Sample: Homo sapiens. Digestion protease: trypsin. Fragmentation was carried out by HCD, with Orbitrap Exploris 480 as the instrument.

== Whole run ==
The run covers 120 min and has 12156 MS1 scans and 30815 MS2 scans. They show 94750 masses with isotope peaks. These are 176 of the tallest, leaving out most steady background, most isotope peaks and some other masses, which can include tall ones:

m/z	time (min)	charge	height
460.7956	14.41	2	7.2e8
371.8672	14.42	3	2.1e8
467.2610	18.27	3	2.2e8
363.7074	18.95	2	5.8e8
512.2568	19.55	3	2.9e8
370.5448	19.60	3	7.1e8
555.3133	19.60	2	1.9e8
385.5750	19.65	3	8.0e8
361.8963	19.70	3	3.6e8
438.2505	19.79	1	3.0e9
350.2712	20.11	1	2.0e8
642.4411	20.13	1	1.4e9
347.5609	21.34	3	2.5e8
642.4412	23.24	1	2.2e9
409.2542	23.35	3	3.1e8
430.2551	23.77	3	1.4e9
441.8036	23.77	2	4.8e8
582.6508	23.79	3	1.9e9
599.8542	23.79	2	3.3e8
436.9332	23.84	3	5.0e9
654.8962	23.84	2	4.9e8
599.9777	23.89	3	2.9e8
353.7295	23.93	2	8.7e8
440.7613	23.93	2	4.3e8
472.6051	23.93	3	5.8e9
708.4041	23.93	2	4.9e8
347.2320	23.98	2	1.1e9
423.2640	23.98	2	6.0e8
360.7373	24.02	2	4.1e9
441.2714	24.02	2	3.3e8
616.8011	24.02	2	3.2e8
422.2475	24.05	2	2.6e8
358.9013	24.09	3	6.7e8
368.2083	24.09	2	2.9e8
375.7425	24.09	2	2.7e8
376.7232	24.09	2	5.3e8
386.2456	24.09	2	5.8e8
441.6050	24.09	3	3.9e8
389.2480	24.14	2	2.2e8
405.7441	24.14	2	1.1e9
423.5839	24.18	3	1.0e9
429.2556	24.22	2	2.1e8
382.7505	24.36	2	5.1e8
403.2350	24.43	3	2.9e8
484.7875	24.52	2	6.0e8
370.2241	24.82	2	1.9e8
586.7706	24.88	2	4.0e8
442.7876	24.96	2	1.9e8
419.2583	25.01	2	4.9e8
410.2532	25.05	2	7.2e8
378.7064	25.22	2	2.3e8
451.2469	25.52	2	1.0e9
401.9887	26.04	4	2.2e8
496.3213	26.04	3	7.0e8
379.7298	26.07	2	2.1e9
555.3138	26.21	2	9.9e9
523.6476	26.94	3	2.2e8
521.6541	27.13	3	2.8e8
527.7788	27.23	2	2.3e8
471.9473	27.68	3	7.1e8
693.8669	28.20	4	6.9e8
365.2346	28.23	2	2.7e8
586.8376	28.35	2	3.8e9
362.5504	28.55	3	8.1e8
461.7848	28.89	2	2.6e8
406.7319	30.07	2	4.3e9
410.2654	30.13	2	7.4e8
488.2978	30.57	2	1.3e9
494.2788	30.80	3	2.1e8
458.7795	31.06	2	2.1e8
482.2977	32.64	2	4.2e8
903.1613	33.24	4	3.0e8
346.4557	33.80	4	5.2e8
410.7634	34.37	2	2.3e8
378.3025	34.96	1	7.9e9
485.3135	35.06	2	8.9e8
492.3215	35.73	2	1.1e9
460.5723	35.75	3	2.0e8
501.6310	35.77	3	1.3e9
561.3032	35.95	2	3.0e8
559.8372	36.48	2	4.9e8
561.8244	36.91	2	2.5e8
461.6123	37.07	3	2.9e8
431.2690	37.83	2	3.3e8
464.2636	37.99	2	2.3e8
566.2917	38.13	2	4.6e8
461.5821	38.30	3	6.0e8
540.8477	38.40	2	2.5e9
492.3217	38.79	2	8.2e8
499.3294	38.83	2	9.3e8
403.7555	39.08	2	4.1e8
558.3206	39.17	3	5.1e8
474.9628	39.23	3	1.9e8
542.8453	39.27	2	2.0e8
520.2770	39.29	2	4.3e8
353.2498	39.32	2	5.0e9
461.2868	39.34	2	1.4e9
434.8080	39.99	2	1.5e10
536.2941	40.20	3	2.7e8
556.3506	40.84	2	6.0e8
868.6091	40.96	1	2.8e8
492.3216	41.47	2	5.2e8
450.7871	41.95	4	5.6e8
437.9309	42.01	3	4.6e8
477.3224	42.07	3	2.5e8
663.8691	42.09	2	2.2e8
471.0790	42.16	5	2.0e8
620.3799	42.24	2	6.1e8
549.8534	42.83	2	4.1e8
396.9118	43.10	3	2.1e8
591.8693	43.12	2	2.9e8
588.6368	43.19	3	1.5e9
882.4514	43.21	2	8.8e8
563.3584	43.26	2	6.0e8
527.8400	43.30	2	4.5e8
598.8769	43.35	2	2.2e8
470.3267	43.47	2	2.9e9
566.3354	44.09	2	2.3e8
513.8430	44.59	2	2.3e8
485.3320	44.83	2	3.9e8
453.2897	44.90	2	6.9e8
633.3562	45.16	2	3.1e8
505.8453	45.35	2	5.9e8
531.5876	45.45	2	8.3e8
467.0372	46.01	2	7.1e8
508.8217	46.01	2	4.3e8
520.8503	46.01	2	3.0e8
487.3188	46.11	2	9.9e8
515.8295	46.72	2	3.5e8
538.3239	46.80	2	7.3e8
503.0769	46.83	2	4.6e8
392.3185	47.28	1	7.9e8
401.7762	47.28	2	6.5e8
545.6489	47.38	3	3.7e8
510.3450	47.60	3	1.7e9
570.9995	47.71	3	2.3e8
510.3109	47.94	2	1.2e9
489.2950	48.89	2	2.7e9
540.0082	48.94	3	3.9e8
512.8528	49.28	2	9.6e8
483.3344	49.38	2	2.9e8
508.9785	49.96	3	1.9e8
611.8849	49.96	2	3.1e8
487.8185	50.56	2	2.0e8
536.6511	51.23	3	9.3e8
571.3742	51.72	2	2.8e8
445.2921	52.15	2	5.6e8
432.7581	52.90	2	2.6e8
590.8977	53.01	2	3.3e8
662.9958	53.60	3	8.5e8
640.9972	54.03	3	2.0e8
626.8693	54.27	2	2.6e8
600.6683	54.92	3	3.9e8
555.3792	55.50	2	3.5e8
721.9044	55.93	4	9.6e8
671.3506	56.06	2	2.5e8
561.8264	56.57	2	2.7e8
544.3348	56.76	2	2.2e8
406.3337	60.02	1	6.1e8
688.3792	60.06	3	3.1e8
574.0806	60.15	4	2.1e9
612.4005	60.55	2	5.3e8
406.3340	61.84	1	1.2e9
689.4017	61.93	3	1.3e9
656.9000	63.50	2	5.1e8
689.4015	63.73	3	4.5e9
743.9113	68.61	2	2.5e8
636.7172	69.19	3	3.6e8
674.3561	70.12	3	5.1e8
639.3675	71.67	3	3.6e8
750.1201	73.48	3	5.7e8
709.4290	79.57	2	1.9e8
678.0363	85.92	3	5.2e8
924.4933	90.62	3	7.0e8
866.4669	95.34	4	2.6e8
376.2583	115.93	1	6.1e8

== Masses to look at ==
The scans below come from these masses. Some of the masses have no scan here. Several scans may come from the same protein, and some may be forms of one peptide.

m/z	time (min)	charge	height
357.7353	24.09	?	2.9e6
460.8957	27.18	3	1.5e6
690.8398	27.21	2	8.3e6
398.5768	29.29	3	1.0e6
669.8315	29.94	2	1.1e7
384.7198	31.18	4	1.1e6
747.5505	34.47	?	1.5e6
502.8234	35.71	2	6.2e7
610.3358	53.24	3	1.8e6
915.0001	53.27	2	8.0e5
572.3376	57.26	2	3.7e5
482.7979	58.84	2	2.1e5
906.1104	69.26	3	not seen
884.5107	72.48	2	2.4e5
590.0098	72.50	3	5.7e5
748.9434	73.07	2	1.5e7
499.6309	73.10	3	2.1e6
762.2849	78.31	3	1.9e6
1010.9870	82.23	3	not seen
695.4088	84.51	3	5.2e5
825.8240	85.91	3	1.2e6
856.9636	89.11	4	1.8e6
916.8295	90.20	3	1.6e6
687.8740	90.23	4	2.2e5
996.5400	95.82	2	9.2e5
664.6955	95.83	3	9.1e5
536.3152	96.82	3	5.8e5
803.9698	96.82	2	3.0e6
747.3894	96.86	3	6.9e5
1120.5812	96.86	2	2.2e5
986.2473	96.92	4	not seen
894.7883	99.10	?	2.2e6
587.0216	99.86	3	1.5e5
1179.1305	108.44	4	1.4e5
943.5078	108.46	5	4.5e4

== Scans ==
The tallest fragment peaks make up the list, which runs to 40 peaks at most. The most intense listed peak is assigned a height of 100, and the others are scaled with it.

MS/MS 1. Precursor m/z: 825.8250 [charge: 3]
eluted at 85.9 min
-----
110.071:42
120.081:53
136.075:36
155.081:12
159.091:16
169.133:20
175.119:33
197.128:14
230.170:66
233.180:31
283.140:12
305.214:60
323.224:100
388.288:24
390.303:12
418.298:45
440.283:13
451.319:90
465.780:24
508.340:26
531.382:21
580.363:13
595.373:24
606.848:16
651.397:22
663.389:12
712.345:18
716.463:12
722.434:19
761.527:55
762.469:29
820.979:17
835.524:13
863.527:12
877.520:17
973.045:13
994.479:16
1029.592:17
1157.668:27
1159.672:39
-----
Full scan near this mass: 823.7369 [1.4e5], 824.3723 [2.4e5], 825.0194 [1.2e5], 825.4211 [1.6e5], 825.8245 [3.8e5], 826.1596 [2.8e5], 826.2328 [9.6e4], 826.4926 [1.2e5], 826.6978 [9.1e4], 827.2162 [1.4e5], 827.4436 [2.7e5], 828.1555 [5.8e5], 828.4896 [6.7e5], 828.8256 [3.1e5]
Matched peaks: 120.081 [immonium F], 305.214 [tag ion], 390.303 [a1], 418.298 [b1], 451.319 [y1], 531.382 [b2], 580.363 [y2], 651.397 [y3], 716.463 [b4], 722.434 [y4], 820.979 [b9(2+)], 835.524 [y5], 863.527 [b5], 877.520 [b10(2+)], 973.045 [y12(2+)], 1029.592 [y13(2+)]
Proposed peptide: [TMTpro]-LLGQFSEK[TMTpro]ELAAEK[TMTpro]
Est. probability: 99%

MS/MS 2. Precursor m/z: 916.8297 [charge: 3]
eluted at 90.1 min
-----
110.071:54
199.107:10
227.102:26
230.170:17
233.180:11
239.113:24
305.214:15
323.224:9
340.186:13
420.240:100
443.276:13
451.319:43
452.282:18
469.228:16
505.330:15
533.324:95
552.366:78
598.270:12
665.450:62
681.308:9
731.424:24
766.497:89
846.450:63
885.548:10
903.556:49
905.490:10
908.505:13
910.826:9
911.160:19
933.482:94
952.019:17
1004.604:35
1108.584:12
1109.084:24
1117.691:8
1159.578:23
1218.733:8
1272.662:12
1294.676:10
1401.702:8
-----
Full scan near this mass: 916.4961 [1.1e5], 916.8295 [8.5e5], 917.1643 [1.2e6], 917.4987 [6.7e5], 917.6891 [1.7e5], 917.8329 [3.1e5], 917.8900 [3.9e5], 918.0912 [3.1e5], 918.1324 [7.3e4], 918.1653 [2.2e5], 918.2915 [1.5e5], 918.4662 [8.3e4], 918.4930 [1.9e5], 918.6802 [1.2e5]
Matched peaks: 110.071 [immonium H], 199.107 [internal-PT], 227.102 [internal-PE], 239.113 [internal-TH], 305.214 [tag ion], 340.186 [internal-PEL], 420.240 [b1], 443.276 [y5-H2O(2+)], 451.319 [y1], 452.282 [y5(2+)], 469.228 [internal-PELE], 505.330 [a2], 533.324 [b2], 552.366 [y2], 598.270 [internal-PELEE], 665.450 [y3], 731.424 [b4], 766.497 [y4], 846.450 [b5], 885.548 [y5-H2O], 903.556 [y5], 905.490 [a6], 908.505 [y13(2+)], 910.826 [precursor-H2O(3+)], 911.160 [precursor-NH3(3+)], 933.482 [b6], 952.019 [y14(2+)], 1004.604 [y6], 1108.584 [y17(2+)], 1109.084 [y17(2+) M+1], 1117.691 [y7], 1159.578 [b8], 1218.733 [y8], 1272.662 [b9], 1401.702 [b10]
Proposed peptide: [TMTpro]-DIPTN[Deamidated]SPELEETLTHTITK[TMTpro]
Est. probability: 99%

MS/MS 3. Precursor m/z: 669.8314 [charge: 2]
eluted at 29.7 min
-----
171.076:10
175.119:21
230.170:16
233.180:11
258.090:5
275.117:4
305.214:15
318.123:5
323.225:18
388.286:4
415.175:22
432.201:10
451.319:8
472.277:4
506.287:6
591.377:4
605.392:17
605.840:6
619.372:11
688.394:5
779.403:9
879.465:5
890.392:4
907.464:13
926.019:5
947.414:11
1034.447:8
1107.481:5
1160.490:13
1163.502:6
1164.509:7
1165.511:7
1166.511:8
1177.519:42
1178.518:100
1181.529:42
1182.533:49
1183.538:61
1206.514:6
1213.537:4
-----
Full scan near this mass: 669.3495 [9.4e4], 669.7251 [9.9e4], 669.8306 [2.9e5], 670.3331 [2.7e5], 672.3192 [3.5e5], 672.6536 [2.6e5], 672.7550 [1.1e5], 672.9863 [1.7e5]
Matched peaks: 175.119 [y1], 305.214 [tag ion], 318.123 [y2-NH3], 415.175 [y3-NH3], 432.201 [y3], 506.287 [b3], 591.377 [a4], 619.372 [b4], 779.403 [b5], 879.465 [a6], 890.392 [y7], 907.464 [b6], 947.414 [y8]
Proposed peptide: [TMTpro]-SGGLC[Carbamidomethyl]QPC[Carbamidomethyl]R
Est. probability: 99%

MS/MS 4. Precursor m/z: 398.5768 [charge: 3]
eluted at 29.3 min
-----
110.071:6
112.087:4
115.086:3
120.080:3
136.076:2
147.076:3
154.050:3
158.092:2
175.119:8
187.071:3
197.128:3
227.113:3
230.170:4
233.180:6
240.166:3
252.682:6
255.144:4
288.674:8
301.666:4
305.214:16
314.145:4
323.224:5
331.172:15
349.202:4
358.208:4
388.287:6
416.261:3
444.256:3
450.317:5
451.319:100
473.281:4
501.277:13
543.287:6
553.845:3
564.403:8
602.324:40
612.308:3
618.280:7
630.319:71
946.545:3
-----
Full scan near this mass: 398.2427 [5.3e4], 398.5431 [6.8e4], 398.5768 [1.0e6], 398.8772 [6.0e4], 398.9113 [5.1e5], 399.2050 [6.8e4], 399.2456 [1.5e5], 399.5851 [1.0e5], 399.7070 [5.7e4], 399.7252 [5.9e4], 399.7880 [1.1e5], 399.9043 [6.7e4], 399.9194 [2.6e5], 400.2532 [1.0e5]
Matched peaks: 112.087 [immonium R-NH3], 147.076 [a2], 187.071 [internal-GE], 305.214 [tag ion], 314.145 [b3-NH3], 331.172 [b3], 416.261 [a4], 444.256 [b4], 451.319 [y1], 473.281 [a5], 501.277 [b5], 553.845 [y7(2+)], 564.403 [y2], 602.324 [a6], 612.308 [b6-H2O], 630.319 [b6]
Proposed peptide: SSRIGEIK[TMTpro]
Est. probability: 99%

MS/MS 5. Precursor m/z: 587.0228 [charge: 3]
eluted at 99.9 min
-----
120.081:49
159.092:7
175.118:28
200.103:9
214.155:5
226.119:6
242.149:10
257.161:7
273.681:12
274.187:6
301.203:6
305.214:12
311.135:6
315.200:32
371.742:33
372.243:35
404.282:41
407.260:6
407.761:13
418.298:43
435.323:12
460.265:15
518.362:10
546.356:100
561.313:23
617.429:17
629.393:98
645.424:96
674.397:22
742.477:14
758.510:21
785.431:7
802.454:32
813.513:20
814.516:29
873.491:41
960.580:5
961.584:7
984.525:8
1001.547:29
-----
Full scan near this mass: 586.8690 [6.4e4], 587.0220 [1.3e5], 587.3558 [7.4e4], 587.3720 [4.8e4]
Matched peaks: 159.092 [immonium W], 175.118 [y1], 200.103 [internal-QA], 214.155 [internal-LQ-CO], 242.149 [internal-LQ], 257.161 [y2-NH3], 274.187 [y2], 305.214 [tag ion], 418.298 [b1], 460.265 [y3], 518.362 [a2], 546.356 [b2], 561.313 [y4], 617.429 [a3], 645.424 [b3], 674.397 [y5], 758.510 [b4], 785.431 [y6-NH3], 802.454 [y6], 873.491 [y7], 984.525 [y8-NH3], 1001.547 [y8]
Proposed peptide: [TMTpro]-LQVLQAQLTWVR
Est. probability: 99%

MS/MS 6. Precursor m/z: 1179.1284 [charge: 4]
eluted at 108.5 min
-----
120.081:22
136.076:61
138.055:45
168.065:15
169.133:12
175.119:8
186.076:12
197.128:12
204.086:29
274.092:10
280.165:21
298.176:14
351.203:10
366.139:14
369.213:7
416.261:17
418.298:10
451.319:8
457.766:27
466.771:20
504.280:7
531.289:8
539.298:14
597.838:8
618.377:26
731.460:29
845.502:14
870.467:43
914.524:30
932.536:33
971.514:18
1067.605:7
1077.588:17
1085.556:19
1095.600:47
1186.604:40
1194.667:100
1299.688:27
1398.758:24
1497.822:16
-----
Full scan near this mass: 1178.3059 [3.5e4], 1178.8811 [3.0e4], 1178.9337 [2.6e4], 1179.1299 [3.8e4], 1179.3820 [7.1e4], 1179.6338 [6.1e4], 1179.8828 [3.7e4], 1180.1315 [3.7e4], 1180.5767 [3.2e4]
Matched peaks: 120.081 [immonium F], 136.076 [immonium Y], 169.133 [internal-VP-CO], 175.119 [y1], 197.128 [internal-VP], 280.165 [internal-PVT-H2O], 298.176 [internal-PVT], 369.213 [internal-PVTA], 416.261 [y3], 418.298 [b1], 531.289 [y4], 618.377 [b3], 731.460 [b4], 845.502 [b5], 870.467 [y7], 914.524 [b6-H2O], 932.536 [b6], 971.514 [y8], 1067.605 [a7], 1077.588 [b7-H2O], 1085.556 [y9], 1095.600 [b7], 1186.604 [y10], 1194.667 [b8], 1299.688 [y11], 1398.758 [y12], 1497.822 [y13]
Proposed peptide: [TMTpro]-LAELNSYVPVTAYTGPLVEDFLSGFQVVVLTNTPLEDQLR with an M+1 precursor
Est. probability: 85%

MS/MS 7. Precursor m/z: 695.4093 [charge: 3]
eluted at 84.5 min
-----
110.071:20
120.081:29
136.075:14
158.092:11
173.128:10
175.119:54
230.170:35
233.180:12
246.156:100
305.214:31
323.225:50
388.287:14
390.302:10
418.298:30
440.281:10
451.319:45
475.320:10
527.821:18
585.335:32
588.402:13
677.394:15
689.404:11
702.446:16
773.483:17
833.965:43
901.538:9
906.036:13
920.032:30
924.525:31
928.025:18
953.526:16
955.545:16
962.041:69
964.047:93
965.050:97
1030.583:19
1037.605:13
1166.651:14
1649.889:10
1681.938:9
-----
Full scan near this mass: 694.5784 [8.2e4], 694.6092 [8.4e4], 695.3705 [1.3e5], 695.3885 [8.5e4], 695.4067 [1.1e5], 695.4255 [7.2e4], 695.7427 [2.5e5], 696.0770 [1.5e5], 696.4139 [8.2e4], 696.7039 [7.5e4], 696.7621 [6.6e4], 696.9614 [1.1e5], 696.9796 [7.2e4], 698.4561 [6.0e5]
Matched peaks: 158.092 [y1-NH3], 175.119 [y1], 246.156 [y2], 305.214 [tag ion], 390.302 [a1], 418.298 [b1], 475.320 [b2], 527.821 [y9(2+)], 585.335 [y5], 588.402 [b3], 689.404 [precursor-H2O(3+)], 702.446 [b5], 773.483 [b6], 833.965 [y16(2+)], 901.538 [b7], 920.032 [b15(2+)], 924.525 [y8-NH3], 955.545 [b16(2+)], 1030.583 [b8], 1037.605 [y9-NH3], 1166.651 [y10-NH3], 1649.889 [y16-NH3]
Proposed peptide: [TMTpro]-LGIGGAQELSLRPLEAR
Est. probability: 99%

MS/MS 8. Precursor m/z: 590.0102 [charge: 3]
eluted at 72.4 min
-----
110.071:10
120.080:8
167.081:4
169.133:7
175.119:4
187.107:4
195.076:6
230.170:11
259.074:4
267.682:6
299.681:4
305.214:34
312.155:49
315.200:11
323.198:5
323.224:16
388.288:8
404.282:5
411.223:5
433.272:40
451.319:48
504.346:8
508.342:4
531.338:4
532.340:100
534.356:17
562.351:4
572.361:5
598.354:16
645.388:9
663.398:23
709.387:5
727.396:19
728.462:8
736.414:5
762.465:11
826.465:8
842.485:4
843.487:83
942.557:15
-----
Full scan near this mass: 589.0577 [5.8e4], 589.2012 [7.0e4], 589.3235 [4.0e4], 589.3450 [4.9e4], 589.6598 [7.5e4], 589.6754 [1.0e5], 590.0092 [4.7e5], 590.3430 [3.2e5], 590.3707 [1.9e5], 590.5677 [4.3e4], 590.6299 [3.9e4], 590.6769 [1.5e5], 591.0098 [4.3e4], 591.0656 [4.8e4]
Matched peaks: 267.682 [y2-CH4SO(2+)], 299.681 [y2(2+)], 305.214 [tag ion], 312.155 [internal-PVD], 411.223 [internal-VPVD], 433.272 [b1], 451.319 [y1], 504.346 [a2], 532.340 [b2], 534.356 [y2-CH4SO], 598.354 [y2], 663.398 [y3-CH4SO], 709.387 [y3-H2O], 727.396 [y3], 728.462 [b4], 762.465 [y4-CH4SO], 826.465 [y4], 843.487 [b5], 942.557 [b6]
Proposed peptide: [TMTpro]-QVPVDVVEM[Oxidation]K[TMTpro]
Est. probability: 99%

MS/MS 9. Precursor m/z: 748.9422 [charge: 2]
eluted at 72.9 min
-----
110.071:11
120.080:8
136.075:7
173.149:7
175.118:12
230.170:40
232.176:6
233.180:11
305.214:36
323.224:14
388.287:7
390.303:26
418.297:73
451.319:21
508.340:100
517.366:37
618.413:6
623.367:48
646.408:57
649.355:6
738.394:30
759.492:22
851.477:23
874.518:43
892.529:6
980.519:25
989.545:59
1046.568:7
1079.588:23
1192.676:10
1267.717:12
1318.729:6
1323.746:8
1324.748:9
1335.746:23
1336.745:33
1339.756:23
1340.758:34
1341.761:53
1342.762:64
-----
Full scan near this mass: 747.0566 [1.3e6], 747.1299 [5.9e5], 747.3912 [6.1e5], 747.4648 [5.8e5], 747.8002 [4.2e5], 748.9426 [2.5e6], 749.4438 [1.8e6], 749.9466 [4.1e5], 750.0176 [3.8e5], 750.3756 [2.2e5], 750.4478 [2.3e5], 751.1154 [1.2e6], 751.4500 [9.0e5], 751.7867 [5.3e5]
Matched peaks: 110.071 [immonium H], 136.075 [immonium Y], 305.214 [tag ion], 390.303 [a1], 418.297 [b1], 451.319 [y1], 508.340 [y2], 623.367 [y3], 874.518 [b4], 989.545 [b5], 1046.568 [b6], 1079.588 [y6]
Proposed peptide: [TMTpro]-IYHRDGK[TMTpro]
Est. probability: 85%

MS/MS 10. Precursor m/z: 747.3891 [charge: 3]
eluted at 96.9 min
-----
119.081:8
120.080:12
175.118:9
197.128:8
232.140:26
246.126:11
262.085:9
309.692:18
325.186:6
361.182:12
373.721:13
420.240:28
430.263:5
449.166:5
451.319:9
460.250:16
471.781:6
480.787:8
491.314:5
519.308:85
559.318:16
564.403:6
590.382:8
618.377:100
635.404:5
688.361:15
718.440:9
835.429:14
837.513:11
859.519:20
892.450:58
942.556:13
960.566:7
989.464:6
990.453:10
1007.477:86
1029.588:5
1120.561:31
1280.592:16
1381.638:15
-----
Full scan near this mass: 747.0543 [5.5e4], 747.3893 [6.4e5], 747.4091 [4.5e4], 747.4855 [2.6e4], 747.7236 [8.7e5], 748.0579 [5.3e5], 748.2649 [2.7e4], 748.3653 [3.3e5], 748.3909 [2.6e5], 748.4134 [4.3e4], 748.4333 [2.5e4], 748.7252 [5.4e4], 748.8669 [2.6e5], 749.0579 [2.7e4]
Matched peaks: 120.080 [immonium F], 175.118 [y1], 232.140 [y2], 262.085 [internal-TC[Carbamidomethyl]], 361.182 [y3], 420.240 [b1], 449.166 [internal-DGFE], 460.250 [y4], 491.314 [a2], 519.308 [b2], 559.318 [y5], 590.382 [a3], 618.377 [b3], 688.361 [y6], 835.429 [y7], 859.519 [b5], 892.450 [y8], 942.556 [b6-H2O], 960.566 [b6], 989.464 [y9-H2O], 990.453 [y9-NH3], 1007.477 [y9], 1120.561 [y10], 1280.592 [y11], 1381.638 [y12]
Proposed peptide: [TMTpro]-DVVQITC[Carbamidomethyl]LDGFEVVEGR
Est. probability: 99%

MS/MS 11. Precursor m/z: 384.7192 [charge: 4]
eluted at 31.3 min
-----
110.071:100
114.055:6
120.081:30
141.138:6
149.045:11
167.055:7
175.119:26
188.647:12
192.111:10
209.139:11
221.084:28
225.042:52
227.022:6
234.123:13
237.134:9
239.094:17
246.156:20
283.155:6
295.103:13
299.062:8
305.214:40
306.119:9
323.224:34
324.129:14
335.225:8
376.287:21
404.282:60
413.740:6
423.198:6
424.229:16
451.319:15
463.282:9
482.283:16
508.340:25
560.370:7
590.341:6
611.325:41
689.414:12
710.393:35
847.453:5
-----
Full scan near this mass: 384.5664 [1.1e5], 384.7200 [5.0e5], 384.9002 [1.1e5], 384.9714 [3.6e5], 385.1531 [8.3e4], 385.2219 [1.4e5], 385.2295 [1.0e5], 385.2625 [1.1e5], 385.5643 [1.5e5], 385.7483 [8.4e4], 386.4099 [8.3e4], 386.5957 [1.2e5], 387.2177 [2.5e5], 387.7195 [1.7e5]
Matched peaks: 110.071 [immonium H], 175.119 [y1], 192.111 [y3(2+)], 209.139 [internal-HV-CO], 237.134 [internal-HV], 246.156 [y2], 283.155 [y7(3+)], 305.214 [tag ion], 306.119 [internal-GEH-H2O], 324.129 [internal-GEH], 376.287 [a1], 404.282 [b1], 413.740 [b5(2+)], 423.198 [internal-VGEH], 424.229 [y7(2+)], 482.283 [y4], 560.370 [b3], 611.325 [y5], 689.414 [b4], 710.393 [y6], 847.453 [y7]
Proposed peptide: [TMTpro]-VVGEHVEVHAR
Est. probability: 99%

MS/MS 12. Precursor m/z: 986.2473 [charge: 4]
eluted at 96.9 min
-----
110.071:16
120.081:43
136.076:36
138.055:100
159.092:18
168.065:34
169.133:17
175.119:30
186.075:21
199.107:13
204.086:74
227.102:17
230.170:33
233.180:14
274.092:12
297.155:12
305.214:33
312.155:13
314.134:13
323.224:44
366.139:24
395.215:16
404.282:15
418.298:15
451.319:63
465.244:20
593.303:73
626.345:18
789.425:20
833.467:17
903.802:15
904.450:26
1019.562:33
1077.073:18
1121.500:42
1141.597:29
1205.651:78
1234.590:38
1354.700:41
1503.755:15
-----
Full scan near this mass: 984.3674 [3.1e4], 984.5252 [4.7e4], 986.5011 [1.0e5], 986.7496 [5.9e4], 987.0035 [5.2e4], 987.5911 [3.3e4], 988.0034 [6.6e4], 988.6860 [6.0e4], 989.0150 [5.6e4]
Matched peaks: 120.081 [immonium F], 175.119 [y1], 199.107 [internal-PE-CO], 227.102 [internal-PE], 305.214 [tag ion], 312.155 [internal-PVD], 314.134 [internal-PES], 465.244 [b1], 593.303 [b2], 789.425 [b4], 904.450 [b5], 1019.562 [y16(2+)], 1077.073 [y17(2+)], 1121.500 [b7], 1141.597 [y18(2+)], 1205.651 [y11], 1234.590 [b8], 1354.700 [y22(2+)]
Proposed peptide: [TMTpro]-C[Carbamidomethyl]QPVDC[Carbamidomethyl]GIPESIEN[Deamidated]GK[TMTpro]VEDPESTLFGSVIR
Est. probability: 90%

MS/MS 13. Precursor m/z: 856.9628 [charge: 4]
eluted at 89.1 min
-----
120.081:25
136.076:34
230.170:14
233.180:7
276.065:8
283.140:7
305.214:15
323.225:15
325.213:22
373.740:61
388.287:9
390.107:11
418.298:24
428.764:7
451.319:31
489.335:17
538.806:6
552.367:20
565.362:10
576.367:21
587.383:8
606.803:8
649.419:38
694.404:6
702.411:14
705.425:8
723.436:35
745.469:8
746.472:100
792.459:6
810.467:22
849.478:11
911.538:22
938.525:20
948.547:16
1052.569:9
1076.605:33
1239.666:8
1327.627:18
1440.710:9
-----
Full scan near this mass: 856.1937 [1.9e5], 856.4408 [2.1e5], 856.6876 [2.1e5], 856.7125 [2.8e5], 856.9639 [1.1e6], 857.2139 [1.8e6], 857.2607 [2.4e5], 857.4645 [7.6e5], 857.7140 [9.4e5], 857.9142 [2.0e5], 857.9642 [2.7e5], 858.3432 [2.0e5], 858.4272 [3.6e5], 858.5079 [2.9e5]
Matched peaks: 120.081 [immonium F], 136.076 [immonium Y], 276.065 [internal-C[Carbamidomethyl]D], 305.214 [tag ion], 325.213 [y3(2+)], 373.740 [y4(2+)], 390.107 [internal-NC[Carbamidomethyl]D], 418.298 [b1], 428.764 [y5-H2O(2+)], 451.319 [y1], 489.335 [b2], 552.367 [y2], 576.367 [b3], 587.383 [internal-PGK[TMTpro]], 649.419 [y3], 702.411 [internal-PGK[TMTpro]D], 705.425 [b4-H2O], 723.436 [b4], 746.472 [y4], 792.459 [b5-H2O], 810.467 [b5], 849.478 [internal-PGK[TMTpro]DF], 911.538 [y11(2+)], 938.525 [b6], 948.547 [internal-PGK[TMTpro]DFV], 1052.569 [b7], 1327.627 [b9], 1440.710 [b10]
Proposed peptide: [TMTpro]-IASFSQNC[Carbamidomethyl]DIYPGK[TMTpro]DFVQPPTK[TMTpro]
Est. probability: 99%

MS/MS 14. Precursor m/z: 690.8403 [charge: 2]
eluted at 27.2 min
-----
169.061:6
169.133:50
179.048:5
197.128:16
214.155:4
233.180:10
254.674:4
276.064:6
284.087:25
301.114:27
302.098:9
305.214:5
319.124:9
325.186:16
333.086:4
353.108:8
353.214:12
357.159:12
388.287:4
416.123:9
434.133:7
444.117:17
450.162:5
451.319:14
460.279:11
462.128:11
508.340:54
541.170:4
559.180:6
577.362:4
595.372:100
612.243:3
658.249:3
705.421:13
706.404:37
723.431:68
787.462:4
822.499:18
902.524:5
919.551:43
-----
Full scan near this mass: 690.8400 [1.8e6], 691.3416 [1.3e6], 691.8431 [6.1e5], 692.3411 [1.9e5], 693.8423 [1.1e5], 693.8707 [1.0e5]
Matched peaks: 169.061 [b2-H2O], 169.133 [internal-PV-CO], 197.128 [internal-PV], 276.064 [internal-DC[Carbamidomethyl]], 284.087 [b3-H2O], 302.098 [b3], 305.214 [tag ion], 325.186 [internal-PVQ], 333.086 [internal-GDC[Carbamidomethyl]], 357.159 [internal-C[Carbamidomethyl]PV], 434.133 [a4], 444.117 [b4-H2O], 451.319 [y1], 460.279 [y6(2+)], 462.128 [b4], 508.340 [y2], 541.170 [b5-H2O], 559.180 [b5], 577.362 [y3-H2O], 595.372 [y3], 658.249 [b6], 705.421 [y4-H2O], 706.404 [y4-NH3], 723.431 [y4], 822.499 [y5], 902.524 [y6-NH3], 919.551 [y6]
Proposed peptide: EGDC[Carbamidomethyl]PVQSGK[TMTpro]
Est. probability: 99%

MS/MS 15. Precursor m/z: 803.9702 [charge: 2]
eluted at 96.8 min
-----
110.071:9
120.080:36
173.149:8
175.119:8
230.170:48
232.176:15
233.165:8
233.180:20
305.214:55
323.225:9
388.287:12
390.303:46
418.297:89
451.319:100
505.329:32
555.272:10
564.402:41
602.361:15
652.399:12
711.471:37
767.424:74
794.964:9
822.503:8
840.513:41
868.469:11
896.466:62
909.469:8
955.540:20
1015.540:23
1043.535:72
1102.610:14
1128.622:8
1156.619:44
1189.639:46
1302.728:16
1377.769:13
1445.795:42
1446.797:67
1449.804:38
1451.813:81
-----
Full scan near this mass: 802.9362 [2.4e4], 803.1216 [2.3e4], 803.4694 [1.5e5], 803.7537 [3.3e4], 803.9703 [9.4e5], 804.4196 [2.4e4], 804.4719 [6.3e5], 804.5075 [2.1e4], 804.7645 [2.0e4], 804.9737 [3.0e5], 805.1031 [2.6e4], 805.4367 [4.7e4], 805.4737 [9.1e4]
Matched peaks: 120.080 [immonium F], 305.214 [tag ion], 390.303 [a1], 418.297 [b1], 451.319 [y1], 505.329 [b2], 564.402 [y2], 652.399 [b3], 711.471 [y3], 767.424 [b4], 794.964 [precursor-H2O(2+)], 822.503 [y4-H2O], 840.513 [y4], 868.469 [a5], 896.466 [b5], 955.540 [y5], 1015.540 [a6], 1043.535 [b6], 1102.610 [y6], 1128.622 [a7], 1156.619 [b7], 1189.639 [y7]
Proposed peptide: [TMTpro]-ISFDEFIK[TMTpro]
Est. probability: 99%

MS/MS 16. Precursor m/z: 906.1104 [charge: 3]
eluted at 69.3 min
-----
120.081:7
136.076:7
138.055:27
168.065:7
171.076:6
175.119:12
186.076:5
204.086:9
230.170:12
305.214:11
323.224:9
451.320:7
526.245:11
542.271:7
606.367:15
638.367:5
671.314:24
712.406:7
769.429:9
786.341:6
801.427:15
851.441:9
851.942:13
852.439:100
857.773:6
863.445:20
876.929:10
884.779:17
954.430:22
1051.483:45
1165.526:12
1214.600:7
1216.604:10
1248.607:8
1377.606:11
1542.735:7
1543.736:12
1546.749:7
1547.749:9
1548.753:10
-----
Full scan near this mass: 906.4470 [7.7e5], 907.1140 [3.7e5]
Matched peaks: 120.081 [immonium F], 136.076 [immonium Y], 175.119 [y1], 305.214 [tag ion], 526.245 [y9(2+)], 542.271 [y4], 638.367 [b5(2+)], 671.314 [y5], 786.341 [y6], 884.779 [precursor-CH4SO(3+)], 954.430 [y8], 1051.483 [y9], 1165.526 [y10], 1377.606 [y12-CH4SO]
Proposed peptide: [TMTpro]-K[TMTpro]M[Oxidation]LYDM[Oxidation]ENPPADEYFGR
Est. probability: 99%

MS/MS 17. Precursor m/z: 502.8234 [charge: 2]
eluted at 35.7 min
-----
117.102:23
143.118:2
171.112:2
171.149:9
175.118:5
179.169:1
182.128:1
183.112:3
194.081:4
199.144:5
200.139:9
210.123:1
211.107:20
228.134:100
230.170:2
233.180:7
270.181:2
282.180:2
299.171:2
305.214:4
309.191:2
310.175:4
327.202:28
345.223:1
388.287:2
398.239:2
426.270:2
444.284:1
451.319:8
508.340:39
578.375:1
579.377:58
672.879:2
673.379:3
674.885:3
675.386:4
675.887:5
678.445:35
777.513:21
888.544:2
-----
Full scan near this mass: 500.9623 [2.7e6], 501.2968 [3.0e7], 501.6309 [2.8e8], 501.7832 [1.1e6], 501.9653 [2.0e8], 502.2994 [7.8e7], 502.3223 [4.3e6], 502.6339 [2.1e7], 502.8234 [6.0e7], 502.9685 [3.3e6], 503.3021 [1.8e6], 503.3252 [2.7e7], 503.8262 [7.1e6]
Matched peaks: 143.118 [internal-VA-CO], 171.112 [internal-VA], 171.149 [internal-VV-CO], 199.144 [internal-VV], 200.139 [a2], 210.123 [b2-H2O], 211.107 [b2-NH3], 228.134 [b2], 270.181 [internal-VVA], 305.214 [tag ion], 309.191 [b3-H2O], 310.175 [b3-NH3], 327.202 [b3], 398.239 [internal-QVVA], 426.270 [b4], 451.319 [y1], 508.340 [y2], 579.377 [y3], 678.445 [y4], 777.513 [y5], 888.544 [y6-NH3]
Proposed peptide: VQVVAGK[TMTpro]
Est. probability: 99%

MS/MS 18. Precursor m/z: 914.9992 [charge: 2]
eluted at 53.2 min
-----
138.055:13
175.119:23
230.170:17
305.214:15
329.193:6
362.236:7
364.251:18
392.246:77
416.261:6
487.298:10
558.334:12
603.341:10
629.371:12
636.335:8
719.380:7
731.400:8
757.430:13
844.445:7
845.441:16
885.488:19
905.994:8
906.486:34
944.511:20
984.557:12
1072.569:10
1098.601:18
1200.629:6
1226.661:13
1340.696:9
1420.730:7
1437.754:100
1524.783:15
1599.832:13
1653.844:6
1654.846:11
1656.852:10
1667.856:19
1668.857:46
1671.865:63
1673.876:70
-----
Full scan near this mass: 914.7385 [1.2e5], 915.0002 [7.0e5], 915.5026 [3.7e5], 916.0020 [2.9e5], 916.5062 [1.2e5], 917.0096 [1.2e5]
Matched peaks: 175.119 [y1], 305.214 [tag ion], 364.251 [a1], 392.246 [b1], 416.261 [y4], 487.298 [y5], 558.334 [y6], 603.341 [b3], 629.371 [y7], 719.380 [y14(2+)], 731.400 [b4], 757.430 [y8], 845.441 [b5], 885.488 [y9], 905.994 [precursor-H2O(2+)], 906.486 [precursor-NH3(2+)], 944.511 [b6], 984.557 [y10], 1072.569 [b7], 1098.601 [y11], 1200.629 [b8], 1226.661 [y12], 1340.696 [y13], 1420.730 [y14-NH3], 1437.754 [y14], 1524.783 [b13-NH3]
Proposed peptide: [TMTpro]-SPNQNVQQAAAGALR
Est. probability: 99%

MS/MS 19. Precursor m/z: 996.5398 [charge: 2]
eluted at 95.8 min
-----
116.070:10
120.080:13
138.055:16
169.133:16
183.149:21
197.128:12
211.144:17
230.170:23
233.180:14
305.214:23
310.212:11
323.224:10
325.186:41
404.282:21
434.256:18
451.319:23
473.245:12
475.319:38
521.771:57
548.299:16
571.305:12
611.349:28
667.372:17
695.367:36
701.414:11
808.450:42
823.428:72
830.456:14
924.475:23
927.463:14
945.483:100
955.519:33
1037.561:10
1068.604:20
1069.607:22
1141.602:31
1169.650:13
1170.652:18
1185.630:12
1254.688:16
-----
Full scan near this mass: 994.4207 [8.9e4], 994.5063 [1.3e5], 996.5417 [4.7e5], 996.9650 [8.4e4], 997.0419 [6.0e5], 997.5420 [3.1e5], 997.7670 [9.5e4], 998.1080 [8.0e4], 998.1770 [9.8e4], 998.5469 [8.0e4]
Matched peaks: 120.080 [immonium F], 305.214 [tag ion], 434.256 [b1], 451.319 [y1], 548.299 [b2], 611.349 [y2], 667.372 [a3], 695.367 [b3], 808.450 [b4], 823.428 [y4], 924.475 [y5], 955.519 [b5], 1037.561 [y6], 1068.604 [b6], 1069.607 [b6 M+1], 1169.650 [b7], 1170.652 [b7 M+1]
Proposed peptide: [TMTpro]-ENFLFLTPDC[Carbamidomethyl]K[TMTpro]
Est. probability: 99%

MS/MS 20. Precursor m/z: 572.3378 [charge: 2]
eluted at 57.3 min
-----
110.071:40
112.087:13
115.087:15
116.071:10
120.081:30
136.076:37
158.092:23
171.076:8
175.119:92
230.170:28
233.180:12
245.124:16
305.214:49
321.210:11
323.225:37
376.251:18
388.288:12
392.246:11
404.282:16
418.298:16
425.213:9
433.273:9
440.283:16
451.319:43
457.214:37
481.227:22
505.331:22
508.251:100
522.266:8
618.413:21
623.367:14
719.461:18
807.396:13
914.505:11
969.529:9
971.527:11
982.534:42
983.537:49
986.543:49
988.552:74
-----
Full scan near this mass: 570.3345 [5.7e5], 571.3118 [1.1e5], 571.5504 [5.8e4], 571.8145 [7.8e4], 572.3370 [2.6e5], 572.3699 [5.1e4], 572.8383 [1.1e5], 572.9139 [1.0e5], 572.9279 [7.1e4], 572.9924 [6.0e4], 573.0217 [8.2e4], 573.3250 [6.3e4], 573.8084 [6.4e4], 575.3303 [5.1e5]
Matched peaks: 112.087 [immonium R-NH3], 136.076 [immonium Y], 158.092 [y1-NH3], 175.119 [y1], 245.124 [y2-NH3], 305.214 [tag ion], 392.246 [b1], 425.213 [y3], 505.331 [b2], 508.251 [y4-H2O], 618.413 [b3], 719.461 [b4]
Proposed peptide: [TMTpro]-SILTYSR
Est. probability: 95%

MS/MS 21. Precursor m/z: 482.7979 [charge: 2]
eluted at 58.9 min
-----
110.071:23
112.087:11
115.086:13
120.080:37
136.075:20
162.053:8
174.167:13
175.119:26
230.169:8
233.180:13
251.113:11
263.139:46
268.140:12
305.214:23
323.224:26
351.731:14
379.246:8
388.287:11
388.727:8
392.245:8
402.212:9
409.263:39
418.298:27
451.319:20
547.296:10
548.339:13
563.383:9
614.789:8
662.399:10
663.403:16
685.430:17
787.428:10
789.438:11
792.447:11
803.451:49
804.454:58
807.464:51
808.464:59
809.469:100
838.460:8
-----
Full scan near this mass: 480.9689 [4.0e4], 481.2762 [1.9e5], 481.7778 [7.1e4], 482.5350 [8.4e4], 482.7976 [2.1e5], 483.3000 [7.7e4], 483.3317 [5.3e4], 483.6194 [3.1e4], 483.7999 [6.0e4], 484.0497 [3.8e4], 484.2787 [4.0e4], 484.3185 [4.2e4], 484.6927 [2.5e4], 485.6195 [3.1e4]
Matched peaks: nothing assigned
Proposed peptide: no reliable match

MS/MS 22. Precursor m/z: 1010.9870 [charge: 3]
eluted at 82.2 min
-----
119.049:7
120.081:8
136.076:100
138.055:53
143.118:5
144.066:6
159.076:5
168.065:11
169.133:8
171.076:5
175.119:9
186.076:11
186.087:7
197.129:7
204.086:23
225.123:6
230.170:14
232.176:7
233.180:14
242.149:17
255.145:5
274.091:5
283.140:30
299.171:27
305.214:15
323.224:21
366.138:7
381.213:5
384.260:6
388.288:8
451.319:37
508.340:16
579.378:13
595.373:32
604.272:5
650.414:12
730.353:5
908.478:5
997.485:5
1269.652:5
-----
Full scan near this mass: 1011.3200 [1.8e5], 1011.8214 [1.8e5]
Matched peaks: nothing assigned
Proposed peptide: none found

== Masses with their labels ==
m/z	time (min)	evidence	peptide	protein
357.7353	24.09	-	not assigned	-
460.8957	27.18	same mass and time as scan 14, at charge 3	EGDC[Carbamidomethyl]PVQSGK[TMTpro]	KNG1
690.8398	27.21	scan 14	EGDC[Carbamidomethyl]PVQSGK[TMTpro]	KNG1
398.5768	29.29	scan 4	SSRIGEIK[TMTpro]	KNG1
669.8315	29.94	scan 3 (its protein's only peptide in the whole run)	[TMTpro]-SGGLC[Carbamidomethyl]QPC[Carbamidomethyl]R	CFP (rests on one peptide)
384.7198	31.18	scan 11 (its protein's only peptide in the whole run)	[TMTpro]-VVGEHVEVHAR	HSPB6 (rests on one peptide)
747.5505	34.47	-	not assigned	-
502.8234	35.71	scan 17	VQVVAGK[TMTpro]	KNG1
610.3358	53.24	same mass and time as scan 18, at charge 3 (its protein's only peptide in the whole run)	[TMTpro]-SPNQNVQQAAAGALR	PKP1 (rests on one peptide)
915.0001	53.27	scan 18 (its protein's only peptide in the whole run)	[TMTpro]-SPNQNVQQAAAGALR	PKP1 (rests on one peptide)
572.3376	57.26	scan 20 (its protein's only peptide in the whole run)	[TMTpro]-SILTYSR	PIK3R4 (rests on one peptide)
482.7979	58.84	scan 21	not assigned	-
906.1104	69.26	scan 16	[TMTpro]-K[TMTpro]M[Oxidation]LYDM[Oxidation]ENPPADEYFGR	LPP
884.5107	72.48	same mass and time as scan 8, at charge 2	[TMTpro]-QVPVDVVEM[Oxidation]K[TMTpro]	EIF3B
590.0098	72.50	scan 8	[TMTpro]-QVPVDVVEM[Oxidation]K[TMTpro]	EIF3B
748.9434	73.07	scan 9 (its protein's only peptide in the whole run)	[TMTpro]-IYHRDGK[TMTpro]	PIK3R3 (rests on one peptide)
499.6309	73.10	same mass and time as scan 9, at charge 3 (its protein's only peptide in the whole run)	[TMTpro]-IYHRDGK[TMTpro]	PIK3R3 (rests on one peptide)
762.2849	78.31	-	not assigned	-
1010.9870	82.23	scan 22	not assigned	-
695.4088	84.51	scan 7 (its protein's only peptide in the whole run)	[TMTpro]-LGIGGAQELSLRPLEAR	PPP1R18 (rests on one peptide)
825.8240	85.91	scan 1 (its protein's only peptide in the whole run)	[TMTpro]-LLGQFSEK[TMTpro]ELAAEK[TMTpro]	BLVRA (rests on one peptide)
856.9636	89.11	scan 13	[TMTpro]-IASFSQNC[Carbamidomethyl]DIYPGK[TMTpro]DFVQPPTK[TMTpro]	KNG1
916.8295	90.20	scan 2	[TMTpro]-DIPTN[Deamidated]SPELEETLTHTITK[TMTpro]	KNG1
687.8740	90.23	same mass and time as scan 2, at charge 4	[TMTpro]-DIPTN[Deamidated]SPELEETLTHTITK[TMTpro]	KNG1
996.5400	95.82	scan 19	[TMTpro]-ENFLFLTPDC[Carbamidomethyl]K[TMTpro]	KNG1
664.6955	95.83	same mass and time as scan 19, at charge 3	[TMTpro]-ENFLFLTPDC[Carbamidomethyl]K[TMTpro]	KNG1
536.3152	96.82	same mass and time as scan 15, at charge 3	[TMTpro]-ISFDEFIK[TMTpro]	LCP1
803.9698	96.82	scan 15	[TMTpro]-ISFDEFIK[TMTpro]	LCP1
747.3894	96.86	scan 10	[TMTpro]-DVVQITC[Carbamidomethyl]LDGFEVVEGR	C1S
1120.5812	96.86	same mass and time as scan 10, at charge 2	[TMTpro]-DVVQITC[Carbamidomethyl]LDGFEVVEGR	C1S
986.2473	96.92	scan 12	[TMTpro]-C[Carbamidomethyl]QPVDC[Carbamidomethyl]GIPESIEN[Deamidated]GK[TMTpro]VEDPESTLFGSVIR	C1S
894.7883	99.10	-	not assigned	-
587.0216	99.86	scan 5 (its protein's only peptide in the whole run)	[TMTpro]-LQVLQAQLTWVR	MARCO (rests on one peptide)
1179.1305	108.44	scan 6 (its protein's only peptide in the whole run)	[TMTpro]-LAELNSYVPVTAYTGPLVEDFLSGFQVVVLTNTPLEDQLR with an M+1 precursor	UBA1 (rests on one peptide)
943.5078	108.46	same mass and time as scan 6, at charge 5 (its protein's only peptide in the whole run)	[TMTpro]-LAELNSYVPVTAYTGPLVEDFLSGFQVVVLTNTPLEDQLR with an M+1 precursor	UBA1 (rests on one peptide)

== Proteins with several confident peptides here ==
- Scans 2, 4, 13, 14, 17 and 19: 6 peptides of Kininogen-1 (KNG1, P01042). These scans cover residues 80-89, 209-219, 241-262, 270-288, 309-315 and 390-397 of its 644 residues.
- Scans 10 and 12: 2 peptides of Complement C1s subcomponent (C1S, P09871). These scans cover residues 315-331 and 354-383 of its 688 residues.